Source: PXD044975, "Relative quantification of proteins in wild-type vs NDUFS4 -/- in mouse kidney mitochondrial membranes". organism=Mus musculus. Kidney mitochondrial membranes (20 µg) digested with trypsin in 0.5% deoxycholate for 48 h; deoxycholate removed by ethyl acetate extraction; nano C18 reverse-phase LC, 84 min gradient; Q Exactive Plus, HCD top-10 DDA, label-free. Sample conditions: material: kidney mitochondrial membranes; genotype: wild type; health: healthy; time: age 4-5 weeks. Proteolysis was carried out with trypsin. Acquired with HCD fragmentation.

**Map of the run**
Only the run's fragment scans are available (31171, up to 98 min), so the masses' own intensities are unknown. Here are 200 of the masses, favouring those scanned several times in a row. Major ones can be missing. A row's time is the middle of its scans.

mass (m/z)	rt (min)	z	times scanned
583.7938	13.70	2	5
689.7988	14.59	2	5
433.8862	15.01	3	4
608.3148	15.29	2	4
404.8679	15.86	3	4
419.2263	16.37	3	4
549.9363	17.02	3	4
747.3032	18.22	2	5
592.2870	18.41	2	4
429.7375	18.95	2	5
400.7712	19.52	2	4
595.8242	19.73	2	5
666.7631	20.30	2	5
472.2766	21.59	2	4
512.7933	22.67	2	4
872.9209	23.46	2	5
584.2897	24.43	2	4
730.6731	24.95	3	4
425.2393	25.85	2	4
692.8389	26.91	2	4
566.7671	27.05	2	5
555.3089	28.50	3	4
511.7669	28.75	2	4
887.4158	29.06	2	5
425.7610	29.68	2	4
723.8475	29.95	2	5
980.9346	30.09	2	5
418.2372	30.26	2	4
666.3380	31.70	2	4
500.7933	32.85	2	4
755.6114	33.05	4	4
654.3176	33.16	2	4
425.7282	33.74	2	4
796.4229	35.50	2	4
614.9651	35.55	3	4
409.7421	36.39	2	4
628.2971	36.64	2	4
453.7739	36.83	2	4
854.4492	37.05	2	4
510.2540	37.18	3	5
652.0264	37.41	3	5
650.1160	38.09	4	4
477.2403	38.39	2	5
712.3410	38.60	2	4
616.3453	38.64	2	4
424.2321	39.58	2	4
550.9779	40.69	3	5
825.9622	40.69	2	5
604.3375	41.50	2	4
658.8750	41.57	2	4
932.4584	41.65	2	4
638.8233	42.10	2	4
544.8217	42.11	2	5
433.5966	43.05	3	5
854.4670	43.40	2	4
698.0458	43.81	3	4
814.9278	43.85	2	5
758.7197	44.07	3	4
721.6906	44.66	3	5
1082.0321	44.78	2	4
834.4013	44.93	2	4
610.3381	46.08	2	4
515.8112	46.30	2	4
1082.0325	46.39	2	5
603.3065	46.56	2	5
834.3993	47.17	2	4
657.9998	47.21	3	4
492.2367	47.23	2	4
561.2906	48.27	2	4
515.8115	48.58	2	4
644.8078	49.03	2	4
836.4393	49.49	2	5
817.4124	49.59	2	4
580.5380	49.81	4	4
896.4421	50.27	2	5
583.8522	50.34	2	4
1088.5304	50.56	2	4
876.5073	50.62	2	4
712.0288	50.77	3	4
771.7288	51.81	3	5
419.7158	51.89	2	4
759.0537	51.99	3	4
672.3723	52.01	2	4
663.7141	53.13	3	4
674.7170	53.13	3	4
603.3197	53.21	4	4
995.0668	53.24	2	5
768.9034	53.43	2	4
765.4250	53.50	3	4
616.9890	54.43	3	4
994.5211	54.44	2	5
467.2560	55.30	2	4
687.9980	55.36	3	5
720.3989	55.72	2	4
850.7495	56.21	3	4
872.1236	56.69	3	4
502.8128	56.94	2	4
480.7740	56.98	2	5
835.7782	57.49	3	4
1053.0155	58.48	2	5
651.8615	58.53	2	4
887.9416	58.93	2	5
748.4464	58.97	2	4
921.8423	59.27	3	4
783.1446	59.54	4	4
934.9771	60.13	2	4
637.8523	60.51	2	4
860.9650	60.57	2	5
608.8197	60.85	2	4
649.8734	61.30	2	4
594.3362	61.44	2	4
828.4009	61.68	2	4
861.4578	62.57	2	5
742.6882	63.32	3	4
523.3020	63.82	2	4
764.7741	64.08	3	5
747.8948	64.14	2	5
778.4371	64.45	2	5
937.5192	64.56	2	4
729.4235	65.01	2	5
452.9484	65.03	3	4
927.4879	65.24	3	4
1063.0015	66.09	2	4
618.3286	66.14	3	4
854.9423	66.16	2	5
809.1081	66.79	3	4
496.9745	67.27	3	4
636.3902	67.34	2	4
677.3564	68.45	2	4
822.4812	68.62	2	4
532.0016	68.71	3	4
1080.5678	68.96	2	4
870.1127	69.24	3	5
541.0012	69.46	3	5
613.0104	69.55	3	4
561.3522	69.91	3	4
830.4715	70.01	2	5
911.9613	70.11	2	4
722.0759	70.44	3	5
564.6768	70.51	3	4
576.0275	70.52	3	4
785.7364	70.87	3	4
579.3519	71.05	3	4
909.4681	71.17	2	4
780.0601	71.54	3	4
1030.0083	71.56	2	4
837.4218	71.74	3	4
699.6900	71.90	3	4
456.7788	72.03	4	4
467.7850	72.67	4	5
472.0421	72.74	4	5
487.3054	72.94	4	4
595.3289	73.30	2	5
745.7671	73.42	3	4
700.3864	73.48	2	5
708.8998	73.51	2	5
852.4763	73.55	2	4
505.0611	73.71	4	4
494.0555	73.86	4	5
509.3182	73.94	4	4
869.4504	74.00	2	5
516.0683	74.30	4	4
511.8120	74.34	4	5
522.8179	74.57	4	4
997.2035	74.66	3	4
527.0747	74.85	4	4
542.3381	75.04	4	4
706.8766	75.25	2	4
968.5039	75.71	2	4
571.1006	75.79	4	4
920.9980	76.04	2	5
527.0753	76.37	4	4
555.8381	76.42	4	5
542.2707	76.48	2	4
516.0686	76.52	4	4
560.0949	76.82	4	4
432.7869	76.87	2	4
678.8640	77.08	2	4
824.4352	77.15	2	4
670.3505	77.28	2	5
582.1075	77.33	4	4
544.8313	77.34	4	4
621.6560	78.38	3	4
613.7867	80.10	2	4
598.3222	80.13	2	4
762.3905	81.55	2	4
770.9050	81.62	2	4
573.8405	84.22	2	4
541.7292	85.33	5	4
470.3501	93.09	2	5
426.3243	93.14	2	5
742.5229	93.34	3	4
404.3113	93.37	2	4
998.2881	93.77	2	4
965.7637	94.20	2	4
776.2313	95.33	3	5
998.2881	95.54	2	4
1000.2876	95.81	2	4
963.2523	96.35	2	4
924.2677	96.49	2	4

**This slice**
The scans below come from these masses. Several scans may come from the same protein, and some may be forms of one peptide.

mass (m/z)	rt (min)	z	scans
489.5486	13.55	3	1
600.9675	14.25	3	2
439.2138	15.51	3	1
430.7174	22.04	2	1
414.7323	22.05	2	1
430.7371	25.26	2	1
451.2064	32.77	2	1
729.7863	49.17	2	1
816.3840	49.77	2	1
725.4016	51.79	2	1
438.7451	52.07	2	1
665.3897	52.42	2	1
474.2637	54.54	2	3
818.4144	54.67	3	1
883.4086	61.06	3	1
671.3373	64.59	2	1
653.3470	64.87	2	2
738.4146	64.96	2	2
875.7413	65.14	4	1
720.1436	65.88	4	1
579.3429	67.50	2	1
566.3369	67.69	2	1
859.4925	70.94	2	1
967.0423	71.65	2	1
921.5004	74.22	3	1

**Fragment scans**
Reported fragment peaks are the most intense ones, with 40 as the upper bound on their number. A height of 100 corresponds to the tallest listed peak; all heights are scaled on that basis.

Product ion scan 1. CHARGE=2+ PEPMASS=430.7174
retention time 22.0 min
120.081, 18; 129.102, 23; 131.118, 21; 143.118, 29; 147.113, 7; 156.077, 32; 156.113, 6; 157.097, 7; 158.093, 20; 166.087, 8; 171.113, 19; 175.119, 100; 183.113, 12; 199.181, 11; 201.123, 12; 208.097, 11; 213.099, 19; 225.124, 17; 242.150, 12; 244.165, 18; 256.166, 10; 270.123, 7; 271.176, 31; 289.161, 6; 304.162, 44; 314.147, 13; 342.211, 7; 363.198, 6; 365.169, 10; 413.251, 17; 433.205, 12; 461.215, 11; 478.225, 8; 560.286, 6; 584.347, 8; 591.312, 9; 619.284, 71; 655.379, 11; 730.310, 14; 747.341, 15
Annotation: 175.119 -> y1; 619.284 -> y4; 304.162 -> y2; 143.118 -> a2; 158.093 -> y1-NH3; 171.113 -> b2; 242.150 -> b3; 433.205 -> y3
Proposed sequence: AVAWEER (confident)

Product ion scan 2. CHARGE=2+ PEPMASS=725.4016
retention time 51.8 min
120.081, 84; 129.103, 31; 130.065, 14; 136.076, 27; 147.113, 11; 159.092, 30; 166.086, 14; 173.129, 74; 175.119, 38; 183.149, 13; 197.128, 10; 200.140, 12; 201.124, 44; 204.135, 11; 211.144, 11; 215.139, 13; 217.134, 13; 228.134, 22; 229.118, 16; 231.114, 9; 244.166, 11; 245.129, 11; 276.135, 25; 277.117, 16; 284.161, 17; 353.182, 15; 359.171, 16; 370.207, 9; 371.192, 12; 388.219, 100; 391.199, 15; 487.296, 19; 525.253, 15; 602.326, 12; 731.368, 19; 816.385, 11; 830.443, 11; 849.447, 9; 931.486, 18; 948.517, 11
Annotation: 388.219 -> y4; 120.081 -> imm(F); 173.129 -> a2; 201.124 -> b2; 129.103 -> y1-H2O; 931.486 -> y9-NH3; 284.161 -> b3-H2O; 215.139 -> int IT; 371.192 -> b4-H2O; 204.135 -> y2; 948.517 -> y9; 147.113 -> y1; 197.128 -> int VP; 370.207 -> y4-H2O; 849.447 -> y8
Proposed sequence: SITSLVNTFVPSGK (confident)

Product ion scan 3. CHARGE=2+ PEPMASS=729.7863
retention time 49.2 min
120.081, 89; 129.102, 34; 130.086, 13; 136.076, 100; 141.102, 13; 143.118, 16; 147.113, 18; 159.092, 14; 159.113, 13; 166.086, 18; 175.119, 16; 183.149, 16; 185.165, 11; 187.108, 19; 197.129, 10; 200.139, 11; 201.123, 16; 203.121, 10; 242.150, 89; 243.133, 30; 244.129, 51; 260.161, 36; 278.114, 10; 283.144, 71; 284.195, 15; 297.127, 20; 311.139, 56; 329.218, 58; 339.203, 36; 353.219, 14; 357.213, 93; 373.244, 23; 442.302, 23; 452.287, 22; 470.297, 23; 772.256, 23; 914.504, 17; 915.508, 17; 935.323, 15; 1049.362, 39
Annotation: 136.076 -> imm(Y); 120.081 -> imm(F); 1049.362 -> b9; 772.256 -> b7; 297.127 -> y2; 166.086 -> y1; 935.323 -> b8
Proposed sequence: DMHGDSEYNIMF (fairly confident)

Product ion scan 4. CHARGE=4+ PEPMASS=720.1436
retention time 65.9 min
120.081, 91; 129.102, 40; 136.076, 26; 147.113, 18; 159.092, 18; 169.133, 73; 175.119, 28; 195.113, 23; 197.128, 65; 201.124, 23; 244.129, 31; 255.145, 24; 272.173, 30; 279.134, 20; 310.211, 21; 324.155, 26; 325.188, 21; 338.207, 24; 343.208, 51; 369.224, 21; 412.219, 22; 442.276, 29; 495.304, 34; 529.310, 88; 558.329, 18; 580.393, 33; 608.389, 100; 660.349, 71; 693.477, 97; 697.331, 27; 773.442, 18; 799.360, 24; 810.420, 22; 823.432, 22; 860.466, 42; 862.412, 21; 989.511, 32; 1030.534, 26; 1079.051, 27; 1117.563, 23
Annotation: 608.389 -> b6; 120.081 -> imm(F); 529.310 -> y5; 660.349 -> y6; 343.208 -> y3; 860.466 -> y8; 495.304 -> b5; 580.393 -> a6; 989.511 -> y9; 244.129 -> int DK; 272.173 -> y2; 442.276 -> y4; 175.119 -> y1; 1079.051 -> y19++; 1030.534 -> y18++; 324.155 -> int PPE; 255.145 -> y2-NH3; 1117.563 -> y10; 195.113 -> int PP; 201.124 -> int SL; 773.442 -> y7
Proposed sequence: RPALGILPPENFVDKLQESLMSVAPR (confident)

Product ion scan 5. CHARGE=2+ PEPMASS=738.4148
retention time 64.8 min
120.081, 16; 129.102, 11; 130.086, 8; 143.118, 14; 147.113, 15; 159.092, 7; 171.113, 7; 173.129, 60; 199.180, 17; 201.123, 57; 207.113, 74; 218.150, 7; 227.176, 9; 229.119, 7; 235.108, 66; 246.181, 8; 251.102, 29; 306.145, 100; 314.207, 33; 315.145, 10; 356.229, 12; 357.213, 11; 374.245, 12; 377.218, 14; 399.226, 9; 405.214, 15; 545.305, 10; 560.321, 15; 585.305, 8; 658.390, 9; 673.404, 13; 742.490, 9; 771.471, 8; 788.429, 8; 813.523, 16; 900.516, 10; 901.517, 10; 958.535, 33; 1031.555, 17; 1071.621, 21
Annotation: 306.145 -> b3; 207.113 -> a2; 235.108 -> b2; 201.123 -> int LD-CO; 958.535 -> y8; 1071.621 -> y9; 120.081 -> imm(F); 560.321 -> y4; 147.113 -> y1; 405.214 -> b4; 143.118 -> int AV-CO; 377.218 -> a4; 673.404 -> y5; 356.229 -> y3-H2O; 374.245 -> y3; 129.102 -> y1-H2O; 357.213 -> y3-NH3; 315.145 -> int WQ; 901.517 -> y7; 399.226 -> int LGLD; 130.086 -> y1-NH3; 246.181 -> y2; 788.429 -> y6; 229.119 -> int LD; 159.092 -> imm(W); 171.113 -> int AV
Proposed sequence: SFAVLGLDLWQVK (confident)

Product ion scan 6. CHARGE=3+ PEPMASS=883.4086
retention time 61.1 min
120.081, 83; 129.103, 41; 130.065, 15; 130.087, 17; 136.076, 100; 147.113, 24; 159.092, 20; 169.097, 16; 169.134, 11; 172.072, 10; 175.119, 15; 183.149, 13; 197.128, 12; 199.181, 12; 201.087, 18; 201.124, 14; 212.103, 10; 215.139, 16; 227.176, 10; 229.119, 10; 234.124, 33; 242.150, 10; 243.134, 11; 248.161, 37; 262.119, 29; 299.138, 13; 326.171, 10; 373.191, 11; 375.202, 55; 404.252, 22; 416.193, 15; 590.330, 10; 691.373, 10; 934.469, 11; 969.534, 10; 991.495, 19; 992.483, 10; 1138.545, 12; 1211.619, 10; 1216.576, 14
Annotation: 136.076 -> imm(Y); 120.081 -> imm(F); 375.202 -> b3; 129.103 -> y1-H2O; 248.161 -> y2; 234.124 -> a2; 262.119 -> b2; 147.113 -> y1; 404.252 -> y4; 159.092 -> imm(W); 991.495 -> y9; 201.087 -> int EA; 130.087 -> y1-NH3; 215.139 -> int IT; 201.124 -> int VT; 1138.545 -> y10; 197.128 -> int IT-H2O; 199.181 -> int LI-CO; 934.469 -> y8; 691.373 -> y6; 227.176 -> int LI; 172.072 -> int GN; 590.330 -> y5
Proposed sequence: NFLITNDEAYAEEFGNETWGVTK (fairly confident)

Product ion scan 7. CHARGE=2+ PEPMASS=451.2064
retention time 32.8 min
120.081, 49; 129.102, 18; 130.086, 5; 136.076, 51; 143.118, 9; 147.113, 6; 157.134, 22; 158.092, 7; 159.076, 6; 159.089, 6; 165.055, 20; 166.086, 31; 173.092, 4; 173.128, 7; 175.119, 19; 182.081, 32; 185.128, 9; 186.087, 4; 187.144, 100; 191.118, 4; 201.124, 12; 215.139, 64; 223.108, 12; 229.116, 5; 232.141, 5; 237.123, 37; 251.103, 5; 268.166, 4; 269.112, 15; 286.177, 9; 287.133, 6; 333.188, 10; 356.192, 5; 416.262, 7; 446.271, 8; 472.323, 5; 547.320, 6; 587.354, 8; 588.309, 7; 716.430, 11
Annotation: 136.076 -> imm(Y); 120.081 -> imm(F); 182.081 -> y1; 269.112 -> y2; 287.133 -> b3; 159.076 -> b2; 251.103 -> y2-H2O
Proposed sequence: TGQAAGFSY (tentative)

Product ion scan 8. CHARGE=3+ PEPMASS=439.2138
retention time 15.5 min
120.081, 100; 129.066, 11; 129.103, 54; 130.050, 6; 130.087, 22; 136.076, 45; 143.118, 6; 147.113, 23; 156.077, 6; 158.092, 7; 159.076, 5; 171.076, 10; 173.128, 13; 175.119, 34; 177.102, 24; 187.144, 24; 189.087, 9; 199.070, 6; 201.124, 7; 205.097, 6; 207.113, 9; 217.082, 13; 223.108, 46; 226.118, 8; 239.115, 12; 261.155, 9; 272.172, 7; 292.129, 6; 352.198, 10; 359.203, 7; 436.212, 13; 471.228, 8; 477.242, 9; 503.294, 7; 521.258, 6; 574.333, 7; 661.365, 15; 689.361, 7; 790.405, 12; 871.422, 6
Annotation: 120.081 -> imm(F); 129.103 -> y1-H2O; 136.076 -> imm(Y); 177.102 -> int GF-CO; 147.113 -> y1; 130.087 -> y1-NH3; 217.082 -> int TD; 790.405 -> y7; 129.066 -> b2; 261.155 -> y2; 189.087 -> int TD-CO; 477.242 -> y8++; 574.333 -> y5; 689.361 -> y6; 503.294 -> y4; 292.129 -> int GFS; 199.070 -> int TD-H2O; 205.097 -> int GF
Proposed sequence: AGFSYTDANKNK (confident)

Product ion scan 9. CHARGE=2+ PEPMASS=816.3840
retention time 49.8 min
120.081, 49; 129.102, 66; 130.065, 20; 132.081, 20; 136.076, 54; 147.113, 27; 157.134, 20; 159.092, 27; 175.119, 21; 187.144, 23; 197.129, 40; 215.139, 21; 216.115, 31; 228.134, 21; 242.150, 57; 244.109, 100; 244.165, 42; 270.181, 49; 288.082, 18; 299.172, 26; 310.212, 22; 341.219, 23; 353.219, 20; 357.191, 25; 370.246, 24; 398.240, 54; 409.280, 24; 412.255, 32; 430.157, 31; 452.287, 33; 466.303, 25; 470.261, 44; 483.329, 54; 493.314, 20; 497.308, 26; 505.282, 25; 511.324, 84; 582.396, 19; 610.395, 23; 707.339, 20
Annotation: none
Proposed sequence: unknown

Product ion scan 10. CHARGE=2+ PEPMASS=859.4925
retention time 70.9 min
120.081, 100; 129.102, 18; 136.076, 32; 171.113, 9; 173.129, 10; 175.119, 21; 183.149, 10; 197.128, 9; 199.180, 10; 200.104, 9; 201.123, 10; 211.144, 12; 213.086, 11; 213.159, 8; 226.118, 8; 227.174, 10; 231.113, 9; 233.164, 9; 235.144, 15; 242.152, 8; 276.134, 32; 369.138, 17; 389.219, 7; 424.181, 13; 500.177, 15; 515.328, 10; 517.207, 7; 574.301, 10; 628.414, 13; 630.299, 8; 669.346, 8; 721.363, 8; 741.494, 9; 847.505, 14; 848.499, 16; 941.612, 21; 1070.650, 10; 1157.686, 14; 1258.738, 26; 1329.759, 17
Annotation: 120.081 -> imm(F); 276.134 -> b3; 1258.738 -> y11; 941.612 -> y8; 175.119 -> y1; 1329.759 -> y12; 1157.686 -> y10; 628.414 -> y5; 515.328 -> y4; 173.129 -> int SL-CO; 201.123 -> int SL; 1070.650 -> y9; 199.180 -> int LI-CO; 227.174 -> int LI; 741.494 -> y6; 213.159 -> int LV; 242.152 -> int LQ; 389.219 -> b4
Proposed sequence: GAFLATSESLILQLVR (confident)

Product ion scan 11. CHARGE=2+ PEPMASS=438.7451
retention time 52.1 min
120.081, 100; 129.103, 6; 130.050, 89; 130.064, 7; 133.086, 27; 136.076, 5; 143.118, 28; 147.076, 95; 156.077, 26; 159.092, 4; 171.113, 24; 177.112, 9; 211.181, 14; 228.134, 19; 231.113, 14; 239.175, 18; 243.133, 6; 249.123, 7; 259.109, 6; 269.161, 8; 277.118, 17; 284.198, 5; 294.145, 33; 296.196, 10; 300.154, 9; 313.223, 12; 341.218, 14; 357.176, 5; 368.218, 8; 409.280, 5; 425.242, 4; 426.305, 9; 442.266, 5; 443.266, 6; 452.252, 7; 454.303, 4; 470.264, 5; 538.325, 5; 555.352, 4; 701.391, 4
Annotation: 120.081 -> imm(F); 147.076 -> y1; 130.050 -> y1-NH3; 294.145 -> y2; 143.118 -> a2; 171.113 -> b2; 228.134 -> int GLG; 277.118 -> y2-NH3; 341.218 -> b4; 313.223 -> a4; 300.154 -> int GLE; 426.305 -> a5; 243.133 -> int LE; 284.198 -> b3; 454.303 -> b5
Proposed sequence: LGLGLEFQ (confident)

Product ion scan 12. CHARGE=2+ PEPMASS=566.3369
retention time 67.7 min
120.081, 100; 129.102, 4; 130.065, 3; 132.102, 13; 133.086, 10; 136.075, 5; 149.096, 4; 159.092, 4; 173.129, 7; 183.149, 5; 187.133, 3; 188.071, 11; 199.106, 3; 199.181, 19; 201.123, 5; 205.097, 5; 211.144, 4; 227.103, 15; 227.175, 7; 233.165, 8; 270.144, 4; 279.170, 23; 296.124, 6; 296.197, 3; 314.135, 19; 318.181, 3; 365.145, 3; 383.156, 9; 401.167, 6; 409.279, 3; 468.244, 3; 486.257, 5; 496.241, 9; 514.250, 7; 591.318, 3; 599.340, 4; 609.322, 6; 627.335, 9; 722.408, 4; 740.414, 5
Annotation: 120.081 -> imm(F); 279.170 -> y2; 314.135 -> int PES; 199.181 -> a2; 227.103 -> int PE; 132.102 -> y1; 627.335 -> b6; 173.129 -> int SI-CO; 227.175 -> b2; 514.250 -> int PESSI; 401.167 -> int PESS; 609.322 -> b6-H2O; 296.124 -> int PES-H2O; 201.123 -> int SI; 740.414 -> b7; 183.149 -> int LP-CO; 599.340 -> a6; 722.408 -> b7-H2O; 211.144 -> int LP; 199.106 -> int PE-CO
Proposed sequence: ILPESSILFL (confident)

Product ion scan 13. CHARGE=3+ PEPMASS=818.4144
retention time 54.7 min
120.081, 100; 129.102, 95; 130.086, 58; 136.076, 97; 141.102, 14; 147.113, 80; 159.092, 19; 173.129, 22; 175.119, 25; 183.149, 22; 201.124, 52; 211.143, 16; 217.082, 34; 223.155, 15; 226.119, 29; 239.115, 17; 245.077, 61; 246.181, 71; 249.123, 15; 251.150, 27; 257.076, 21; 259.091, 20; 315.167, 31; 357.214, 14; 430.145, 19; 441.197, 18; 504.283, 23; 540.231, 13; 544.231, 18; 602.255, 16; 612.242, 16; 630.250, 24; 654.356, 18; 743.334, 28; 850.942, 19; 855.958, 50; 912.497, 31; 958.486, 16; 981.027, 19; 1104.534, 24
Annotation: 120.081 -> imm(F); 136.076 -> imm(Y); 129.102 -> y1-H2O; 147.113 -> y1; 246.181 -> y2; 245.077 -> b2; 130.086 -> y1-NH3; 855.958 -> y14++; 217.082 -> a2; 912.497 -> y15++; 743.334 -> b6; 251.150 -> int HL; 1104.534 -> b18++; 630.250 -> b5; 850.942 -> b14++; 981.027 -> y16++; 239.115 -> int TH; 958.486 -> b16++; 602.255 -> a5; 612.242 -> b5-H2O; 223.155 -> int HL-CO; 249.123 -> int FT; 357.214 -> y3-H2O
Proposed sequence: DEFTHLYTLIVRPDNTYEVK (fairly confident)

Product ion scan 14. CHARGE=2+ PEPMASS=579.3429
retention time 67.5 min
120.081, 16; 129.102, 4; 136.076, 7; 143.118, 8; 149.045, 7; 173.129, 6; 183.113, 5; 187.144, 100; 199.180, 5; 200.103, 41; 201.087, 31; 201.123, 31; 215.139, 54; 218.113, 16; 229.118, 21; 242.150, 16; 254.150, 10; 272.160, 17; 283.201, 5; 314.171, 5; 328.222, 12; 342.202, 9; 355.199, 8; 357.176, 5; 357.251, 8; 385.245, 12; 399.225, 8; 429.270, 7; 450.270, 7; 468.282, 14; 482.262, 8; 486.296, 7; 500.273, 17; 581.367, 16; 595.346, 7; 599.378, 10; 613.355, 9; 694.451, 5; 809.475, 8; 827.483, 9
Annotation: 187.144 -> a2; 215.139 -> b2; 200.103 -> y2-H2O; 201.087 -> y2-NH3; 201.123 -> int LD-CO; 229.118 -> int LD; 272.160 -> int LTG; 581.367 -> b6-H2O; 218.113 -> y2; 242.150 -> int LQ; 468.282 -> b5-H2O; 328.222 -> b3; 385.245 -> int LLTG; 599.378 -> b6; 254.150 -> int LTG-H2O; 827.483 -> b8; 342.202 -> int LLD; 399.225 -> int GLLD; 809.475 -> b8-H2O; 486.296 -> b5; 429.270 -> b4; 694.451 -> b7-H2O; 314.171 -> y3-NH3; 357.176 -> int DLQ
Proposed sequence: TLLTGLLDLQA (confident)

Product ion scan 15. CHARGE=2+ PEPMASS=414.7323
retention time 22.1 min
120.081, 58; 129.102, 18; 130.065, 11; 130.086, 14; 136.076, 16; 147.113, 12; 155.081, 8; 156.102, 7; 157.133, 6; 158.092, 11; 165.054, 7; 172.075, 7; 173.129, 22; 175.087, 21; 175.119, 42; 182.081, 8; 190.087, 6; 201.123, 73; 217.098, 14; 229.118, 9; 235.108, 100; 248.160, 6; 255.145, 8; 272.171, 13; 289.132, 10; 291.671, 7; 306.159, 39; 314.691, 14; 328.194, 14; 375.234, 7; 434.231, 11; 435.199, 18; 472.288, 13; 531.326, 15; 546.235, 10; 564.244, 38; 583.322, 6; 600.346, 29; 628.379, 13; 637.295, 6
Annotation: 201.123 -> a2; 175.119 -> y1; 600.346 -> y5; 472.288 -> y4; 272.171 -> y2; 158.092 -> y1-NH3; 229.118 -> b2; 255.145 -> y2-NH3; 291.671 -> y5-H2O++; 583.322 -> y5-NH3
Proposed sequence: DIQSLPR (tentative)

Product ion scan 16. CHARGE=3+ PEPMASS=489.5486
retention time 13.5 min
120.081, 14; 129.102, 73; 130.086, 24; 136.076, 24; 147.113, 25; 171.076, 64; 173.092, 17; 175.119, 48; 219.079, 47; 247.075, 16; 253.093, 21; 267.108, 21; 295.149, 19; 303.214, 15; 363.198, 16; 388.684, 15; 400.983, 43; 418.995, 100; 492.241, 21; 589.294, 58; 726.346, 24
Annotation: 589.294 -> y5; 175.119 -> y1; 219.079 -> a2; 726.346 -> y6; 492.241 -> y4; 295.149 -> y5++; 363.198 -> y3; 247.075 -> b2
Proposed sequence: DMIDHEHPESTR (confident)

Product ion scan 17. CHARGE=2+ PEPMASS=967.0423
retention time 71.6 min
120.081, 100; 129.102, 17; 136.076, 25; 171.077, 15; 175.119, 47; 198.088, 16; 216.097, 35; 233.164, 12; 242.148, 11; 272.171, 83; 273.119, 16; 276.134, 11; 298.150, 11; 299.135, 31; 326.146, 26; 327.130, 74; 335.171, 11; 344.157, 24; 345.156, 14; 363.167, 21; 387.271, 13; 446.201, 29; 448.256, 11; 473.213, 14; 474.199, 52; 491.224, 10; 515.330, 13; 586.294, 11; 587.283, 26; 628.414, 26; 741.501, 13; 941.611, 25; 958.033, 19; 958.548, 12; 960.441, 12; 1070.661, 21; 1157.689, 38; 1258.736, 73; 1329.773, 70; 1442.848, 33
Against scan 10, this peptide measures about 215.10 Da heavier. Shared peaks include scan 10's y4, y5, y6, y8, y9, y10, y11 and y12. Moved by the same mass: scan 10's b3 to 491.224 (b5 here).
Annotation: 120.081 -> imm(F); 327.130 -> b4-NH3; 1258.736 -> y11; 1329.773 -> y12; 474.199 -> b5-NH3; 175.119 -> y1; 1157.689 -> y10; 216.097 -> b2; 1442.848 -> y13; 628.414 -> y5; 326.146 -> b4-H2O; 587.283 -> b6-NH3; 941.611 -> y8; 344.157 -> b4; 1070.661 -> y9; 363.167 -> int SGAF; 958.033 -> p-H2O++; 198.088 -> b2-H2O; 273.119 -> b3; 473.213 -> b5-H2O; 741.501 -> y6; 515.330 -> y4; 387.271 -> y3; 586.294 -> b6-H2O; 242.148 -> int LQ; 276.134 -> int GAF; 491.224 -> b5
Proposed sequence: QSGAFLATSESLILQLVR (confident)

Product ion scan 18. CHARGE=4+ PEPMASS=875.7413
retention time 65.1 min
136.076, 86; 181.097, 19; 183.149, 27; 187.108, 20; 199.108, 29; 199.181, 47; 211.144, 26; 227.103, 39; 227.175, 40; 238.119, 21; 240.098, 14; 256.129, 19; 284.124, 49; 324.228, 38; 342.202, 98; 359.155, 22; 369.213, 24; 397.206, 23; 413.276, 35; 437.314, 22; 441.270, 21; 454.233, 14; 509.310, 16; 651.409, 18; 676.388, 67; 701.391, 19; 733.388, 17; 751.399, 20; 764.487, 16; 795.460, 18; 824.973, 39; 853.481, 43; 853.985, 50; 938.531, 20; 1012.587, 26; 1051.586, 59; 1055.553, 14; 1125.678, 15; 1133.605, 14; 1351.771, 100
Annotation: 1351.771 -> y13; 342.202 -> b3; 136.076 -> imm(Y); 676.388 -> y13++; 1051.586 -> y21++; 853.985 -> y17++ isotope; 284.124 -> int PEG; 199.181 -> a2; 853.481 -> y17++; 227.175 -> b2; 227.103 -> int PE; 824.973 -> y16++; 324.228 -> int PIL; 413.276 -> a4; 199.108 -> int PT; 183.149 -> int PI-CO; 1012.587 -> y10; 211.144 -> int PI; 369.213 -> int LGPT; 397.206 -> int PEGL; 359.155 -> int TEQ; 437.314 -> int PILL; 238.119 -> int GPT-H2O; 441.270 -> b4; 938.531 -> y19++; 187.108 -> int VS; 256.129 -> int GPT; 701.391 -> y21+++; 181.097 -> int PT-H2O; 651.409 -> b6; 764.487 -> b7; 1125.678 -> y11
Proposed sequence: LLDVPILLTEQYPEGLGPTVPELGAQGIRPVSK (fairly confident)

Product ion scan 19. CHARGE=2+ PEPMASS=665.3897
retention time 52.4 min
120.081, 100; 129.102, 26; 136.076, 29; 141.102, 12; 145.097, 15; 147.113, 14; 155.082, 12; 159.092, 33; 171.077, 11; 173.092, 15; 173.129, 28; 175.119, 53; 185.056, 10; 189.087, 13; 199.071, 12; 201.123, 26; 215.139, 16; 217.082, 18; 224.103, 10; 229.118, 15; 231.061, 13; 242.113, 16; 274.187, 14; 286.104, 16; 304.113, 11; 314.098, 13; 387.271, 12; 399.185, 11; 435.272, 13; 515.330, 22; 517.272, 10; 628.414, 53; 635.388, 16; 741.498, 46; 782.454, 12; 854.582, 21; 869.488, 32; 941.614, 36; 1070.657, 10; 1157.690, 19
Relative to scan 10, this peptide measures about 388.21 Da lighter. Shared peaks include that scan's y1, y4, y5, y6, y8, y9 and y10.
Annotation: 175.119 -> y1; 628.414 -> y5; 741.498 -> y6; 941.614 -> y8; 515.330 -> y4; 854.582 -> y7; 1157.690 -> y10; 242.113 -> b3-H2O; 286.104 -> int SES-H2O; 145.097 -> a2; 173.092 -> b2; 274.187 -> y2; 155.082 -> b2-H2O; 387.271 -> y3; 304.113 -> int SES; 1070.657 -> y9
Proposed sequence: ATSESLILQLVR (confident)

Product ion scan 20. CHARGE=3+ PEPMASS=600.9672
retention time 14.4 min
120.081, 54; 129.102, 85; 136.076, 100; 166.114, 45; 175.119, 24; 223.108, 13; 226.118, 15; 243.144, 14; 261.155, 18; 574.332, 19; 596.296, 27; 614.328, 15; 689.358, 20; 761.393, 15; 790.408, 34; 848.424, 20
Compared with scan 8, the neutral mass is about 485.26 Da heavier. The peaks in common include that scan's y2, y5, y6 and y7. Moved by the same mass: that scan's b2 to 614.328 (b7 here).
Annotation: 136.076 -> imm(Y); 129.102 -> y1-H2O; 120.081 -> imm(F); 790.408 -> y7; 689.358 -> y6; 848.424 -> b9; 574.332 -> y5; 261.155 -> y2; 761.393 -> b8; 614.328 -> b7; 243.144 -> y2-H2O
Proposed sequence: KTGQAAGFSYTDANKNK (fairly confident)

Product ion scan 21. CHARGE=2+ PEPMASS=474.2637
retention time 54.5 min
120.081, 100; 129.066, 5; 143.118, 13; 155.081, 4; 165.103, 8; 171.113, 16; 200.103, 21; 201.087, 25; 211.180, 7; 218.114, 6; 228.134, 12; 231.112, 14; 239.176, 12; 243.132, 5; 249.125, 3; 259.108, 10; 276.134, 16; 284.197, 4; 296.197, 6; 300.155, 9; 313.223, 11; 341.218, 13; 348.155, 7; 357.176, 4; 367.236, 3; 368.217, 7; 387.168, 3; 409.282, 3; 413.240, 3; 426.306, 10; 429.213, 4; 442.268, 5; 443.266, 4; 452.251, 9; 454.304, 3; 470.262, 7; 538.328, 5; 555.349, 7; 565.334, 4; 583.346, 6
Against scan 11, this peptide measures about 71.04 Da heavier. The peaks in common include that scan's b2, b3, b4 and b5. Shifted by that mass: scan 11's y1 to 218.114 (y2 here).
Annotation: 120.081 -> imm(F); 201.087 -> y2-NH3; 200.103 -> y2-H2O; 276.134 -> int FQ; 171.113 -> b2; 341.218 -> b4; 143.118 -> a2; 228.134 -> int GLG; 313.223 -> a4; 426.306 -> a5; 300.155 -> int GLE; 555.349 -> a6; 348.155 -> y3-NH3; 218.114 -> y2; 583.346 -> b6; 243.132 -> int LE; 284.197 -> b3; 565.334 -> b6-H2O; 454.304 -> b5; 413.240 -> int LGLE
Proposed sequence: LGLGLEFQA (confident)

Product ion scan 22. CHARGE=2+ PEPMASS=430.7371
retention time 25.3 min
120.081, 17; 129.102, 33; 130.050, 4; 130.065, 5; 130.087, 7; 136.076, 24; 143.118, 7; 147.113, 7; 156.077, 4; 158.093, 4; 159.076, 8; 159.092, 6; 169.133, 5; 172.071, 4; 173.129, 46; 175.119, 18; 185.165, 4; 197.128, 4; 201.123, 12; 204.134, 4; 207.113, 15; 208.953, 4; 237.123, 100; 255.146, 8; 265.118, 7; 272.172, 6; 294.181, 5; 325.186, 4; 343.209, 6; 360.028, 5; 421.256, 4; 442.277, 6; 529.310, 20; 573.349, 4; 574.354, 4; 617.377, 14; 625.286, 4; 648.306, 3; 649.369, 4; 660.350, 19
Relative to scan 4, this peptide measures about 2017.09 Da lighter. Shared peaks include that scan's y1, y2, y3, y4, y5 and y6.
Annotation: 173.129 -> a2; 529.310 -> y5; 660.350 -> y6; 175.119 -> y1; 201.123 -> b2; 255.146 -> y2-NH3; 272.172 -> y2; 442.277 -> y4; 343.209 -> y3; 158.093 -> y1-NH3
Proposed sequence: SLMSVAPR (confident)

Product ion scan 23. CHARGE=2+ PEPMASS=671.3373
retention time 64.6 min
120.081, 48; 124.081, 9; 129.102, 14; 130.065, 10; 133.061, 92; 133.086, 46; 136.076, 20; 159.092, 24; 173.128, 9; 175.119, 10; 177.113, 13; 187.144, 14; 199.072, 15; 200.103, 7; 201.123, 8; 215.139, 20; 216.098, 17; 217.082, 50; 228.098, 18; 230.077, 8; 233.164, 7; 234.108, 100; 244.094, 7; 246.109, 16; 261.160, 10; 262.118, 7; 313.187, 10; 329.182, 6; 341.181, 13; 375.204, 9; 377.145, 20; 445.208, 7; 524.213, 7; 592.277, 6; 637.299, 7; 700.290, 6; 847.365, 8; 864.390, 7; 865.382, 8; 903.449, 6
Annotation: 234.108 -> y2; 133.061 -> y1; 217.082 -> y2-NH3; 120.081 -> imm(F); 215.139 -> int TI; 377.145 -> int FDN; 228.098 -> b3-H2O; 216.098 -> y2-H2O; 246.109 -> b3; 187.144 -> int TI-CO; 341.181 -> b4-H2O; 261.160 -> int IF; 375.204 -> int NFL; 865.382 -> b8-NH3; 230.077 -> int DN; 864.390 -> b8-H2O; 524.213 -> int FDNF; 233.164 -> int IF-CO; 262.118 -> int NF; 329.182 -> y3-H2O
Proposed sequence: SGTIFDNFLITN (fairly confident)

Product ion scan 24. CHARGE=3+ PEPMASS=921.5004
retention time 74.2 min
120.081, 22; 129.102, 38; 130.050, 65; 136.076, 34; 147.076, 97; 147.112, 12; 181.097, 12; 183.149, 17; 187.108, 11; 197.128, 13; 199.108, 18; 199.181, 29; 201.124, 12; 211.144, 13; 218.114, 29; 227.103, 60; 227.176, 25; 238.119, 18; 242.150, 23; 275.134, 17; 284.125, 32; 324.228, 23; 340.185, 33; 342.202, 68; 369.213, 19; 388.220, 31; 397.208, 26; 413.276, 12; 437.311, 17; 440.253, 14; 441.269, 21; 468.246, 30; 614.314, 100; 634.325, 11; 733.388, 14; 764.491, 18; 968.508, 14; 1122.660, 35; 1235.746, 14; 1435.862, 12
Against scan 18, the neutral mass is about 737.46 Da lighter. The peaks in common include that scan's b2, b3, b4 and b7. Shifted by that mass: that scan's y10 to 275.134 (y3 here), y11 to 388.220 (y4 here), y13 to 614.314 (y6 here).
Annotation: 614.314 -> y6; 147.076 -> y1; 342.202 -> b3; 130.050 -> y1-NH3; 227.103 -> int PE; 136.076 -> imm(Y); 340.185 -> int PEL; 284.125 -> int PEG; 388.220 -> y4; 468.246 -> int PELGA; 199.181 -> a2; 218.114 -> y2; 397.208 -> int PEGL; 227.176 -> b2; 242.150 -> int LGA; 324.228 -> int PIL; 441.269 -> b4; 369.213 -> int LGPT; 199.108 -> int PT; 764.491 -> b7; 437.311 -> int PILL; 183.149 -> int PI-CO; 275.134 -> y3; 968.508 -> y10; 211.144 -> int PI; 197.128 -> int VP; 413.276 -> a4; 201.124 -> int TV; 181.097 -> int PT-H2O
Proposed sequence: LLDVPILLTEQYPEGLGPTVPELGAQ (fairly confident)

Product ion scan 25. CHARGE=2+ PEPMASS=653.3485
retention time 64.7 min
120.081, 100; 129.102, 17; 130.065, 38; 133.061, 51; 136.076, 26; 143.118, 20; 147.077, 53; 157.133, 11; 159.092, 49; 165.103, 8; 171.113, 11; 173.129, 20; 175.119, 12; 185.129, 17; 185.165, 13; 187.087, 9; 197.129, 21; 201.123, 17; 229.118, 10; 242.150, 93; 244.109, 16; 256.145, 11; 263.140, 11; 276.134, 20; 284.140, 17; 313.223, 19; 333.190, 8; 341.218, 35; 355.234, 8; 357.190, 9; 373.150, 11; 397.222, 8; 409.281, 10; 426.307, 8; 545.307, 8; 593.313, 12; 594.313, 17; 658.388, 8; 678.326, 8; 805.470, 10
Annotation: 242.150 -> b3; 147.077 -> y2; 159.092 -> imm(W); 341.218 -> b4; 136.076 -> imm(Y); 313.223 -> a4; 373.150 -> int EGW; 357.190 -> int GWL
Proposed sequence: GALVLGYEGWLAG (tentative)

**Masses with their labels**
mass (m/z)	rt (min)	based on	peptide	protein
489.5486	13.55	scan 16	DMIDHEHPESTR	Sptbn2
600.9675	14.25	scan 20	KTGQAAGFSYTDANKNK	Cycs
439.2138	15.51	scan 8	AGFSYTDANKNK	Cycs
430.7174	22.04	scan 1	AVAWEER	Sptbn2
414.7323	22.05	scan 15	DIQSLPR (uncertain)	-
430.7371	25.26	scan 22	SLMSVAPR	Abat
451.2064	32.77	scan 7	TGQAAGFSY (uncertain)	Cycs, if the peptide is right
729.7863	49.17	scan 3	DMHGDSEYNIMF	Calr
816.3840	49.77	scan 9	not assigned	-
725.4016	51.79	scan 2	SITSLVNTFVPSGK	Asah1
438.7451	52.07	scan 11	LGLGLEFQ	Vdac1
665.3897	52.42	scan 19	ATSESLILQLVR	Isoc2a
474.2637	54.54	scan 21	LGLGLEFQA	Vdac1
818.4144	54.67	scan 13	DEFTHLYTLIVRPDNTYEVK	Calr
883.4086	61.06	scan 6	NFLITNDEAYAEEFGNETWGVTK	Calr
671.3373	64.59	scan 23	SGTIFDNFLITN	Calr
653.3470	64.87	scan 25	GALVLGYEGWLAG (only a guess)	Vdac1, if the peptide is right
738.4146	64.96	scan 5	SFAVLGLDLWQVK	Calr
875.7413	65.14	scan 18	LLDVPILLTEQYPEGLGPTVPELGAQGIRPVSK	Isoc2a
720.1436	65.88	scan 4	RPALGILPPENFVDKLQESLMSVAPR	Abat
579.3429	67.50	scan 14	TLLTGLLDLQA	Abat
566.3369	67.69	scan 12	ILPESSILFL	Isoc2a
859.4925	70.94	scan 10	GAFLATSESLILQLVR	Isoc2a
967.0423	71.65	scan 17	QSGAFLATSESLILQLVR	Isoc2a
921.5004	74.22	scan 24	LLDVPILLTEQYPEGLGPTVPELGAQ	Isoc2a

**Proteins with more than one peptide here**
- Scans 1 and 16: 2 peptides of Spectrin beta chain (Sptbn2, Q68FG2). These scans cover residues 1653-1664 and 2062-2068 of its 2388 residues.
- Scans 3, 5, 6, 13 and 23: 5 peptides of Calreticulin (Calr, P14211). These scans cover residues 121-132, 166-185 and 310-351 of its 416 residues.
- Scans 4, 14 and 22: 3 peptides of 4-aminobutyrate aminotransferase, mitochondrial (Abat, P61922). These scans cover residues 128-153 and 414-424 of its 500 residues.
- Scans 8 and 20: 2 peptides of Cytochrome c, somatic (Cycs, P62897). These scans cover residues 40-56 of its 105 residues. Scan 7 may belong here too.
- Scans 10, 12, 17, 18, 19 and 24: 6 peptides of Isochorismatase domain-containing protein 2A (Isoc2a, P85094). These scans cover residues 11-20, 50-82 and 153-170 of its 206 residues.
- Scans 11 and 21: 2 peptides of Non-selective voltage-gated ion channel VDAC1 (Vdac1, Q60932). These scans cover residues 288-296 of its 296 residues. Scan 25 may belong here too.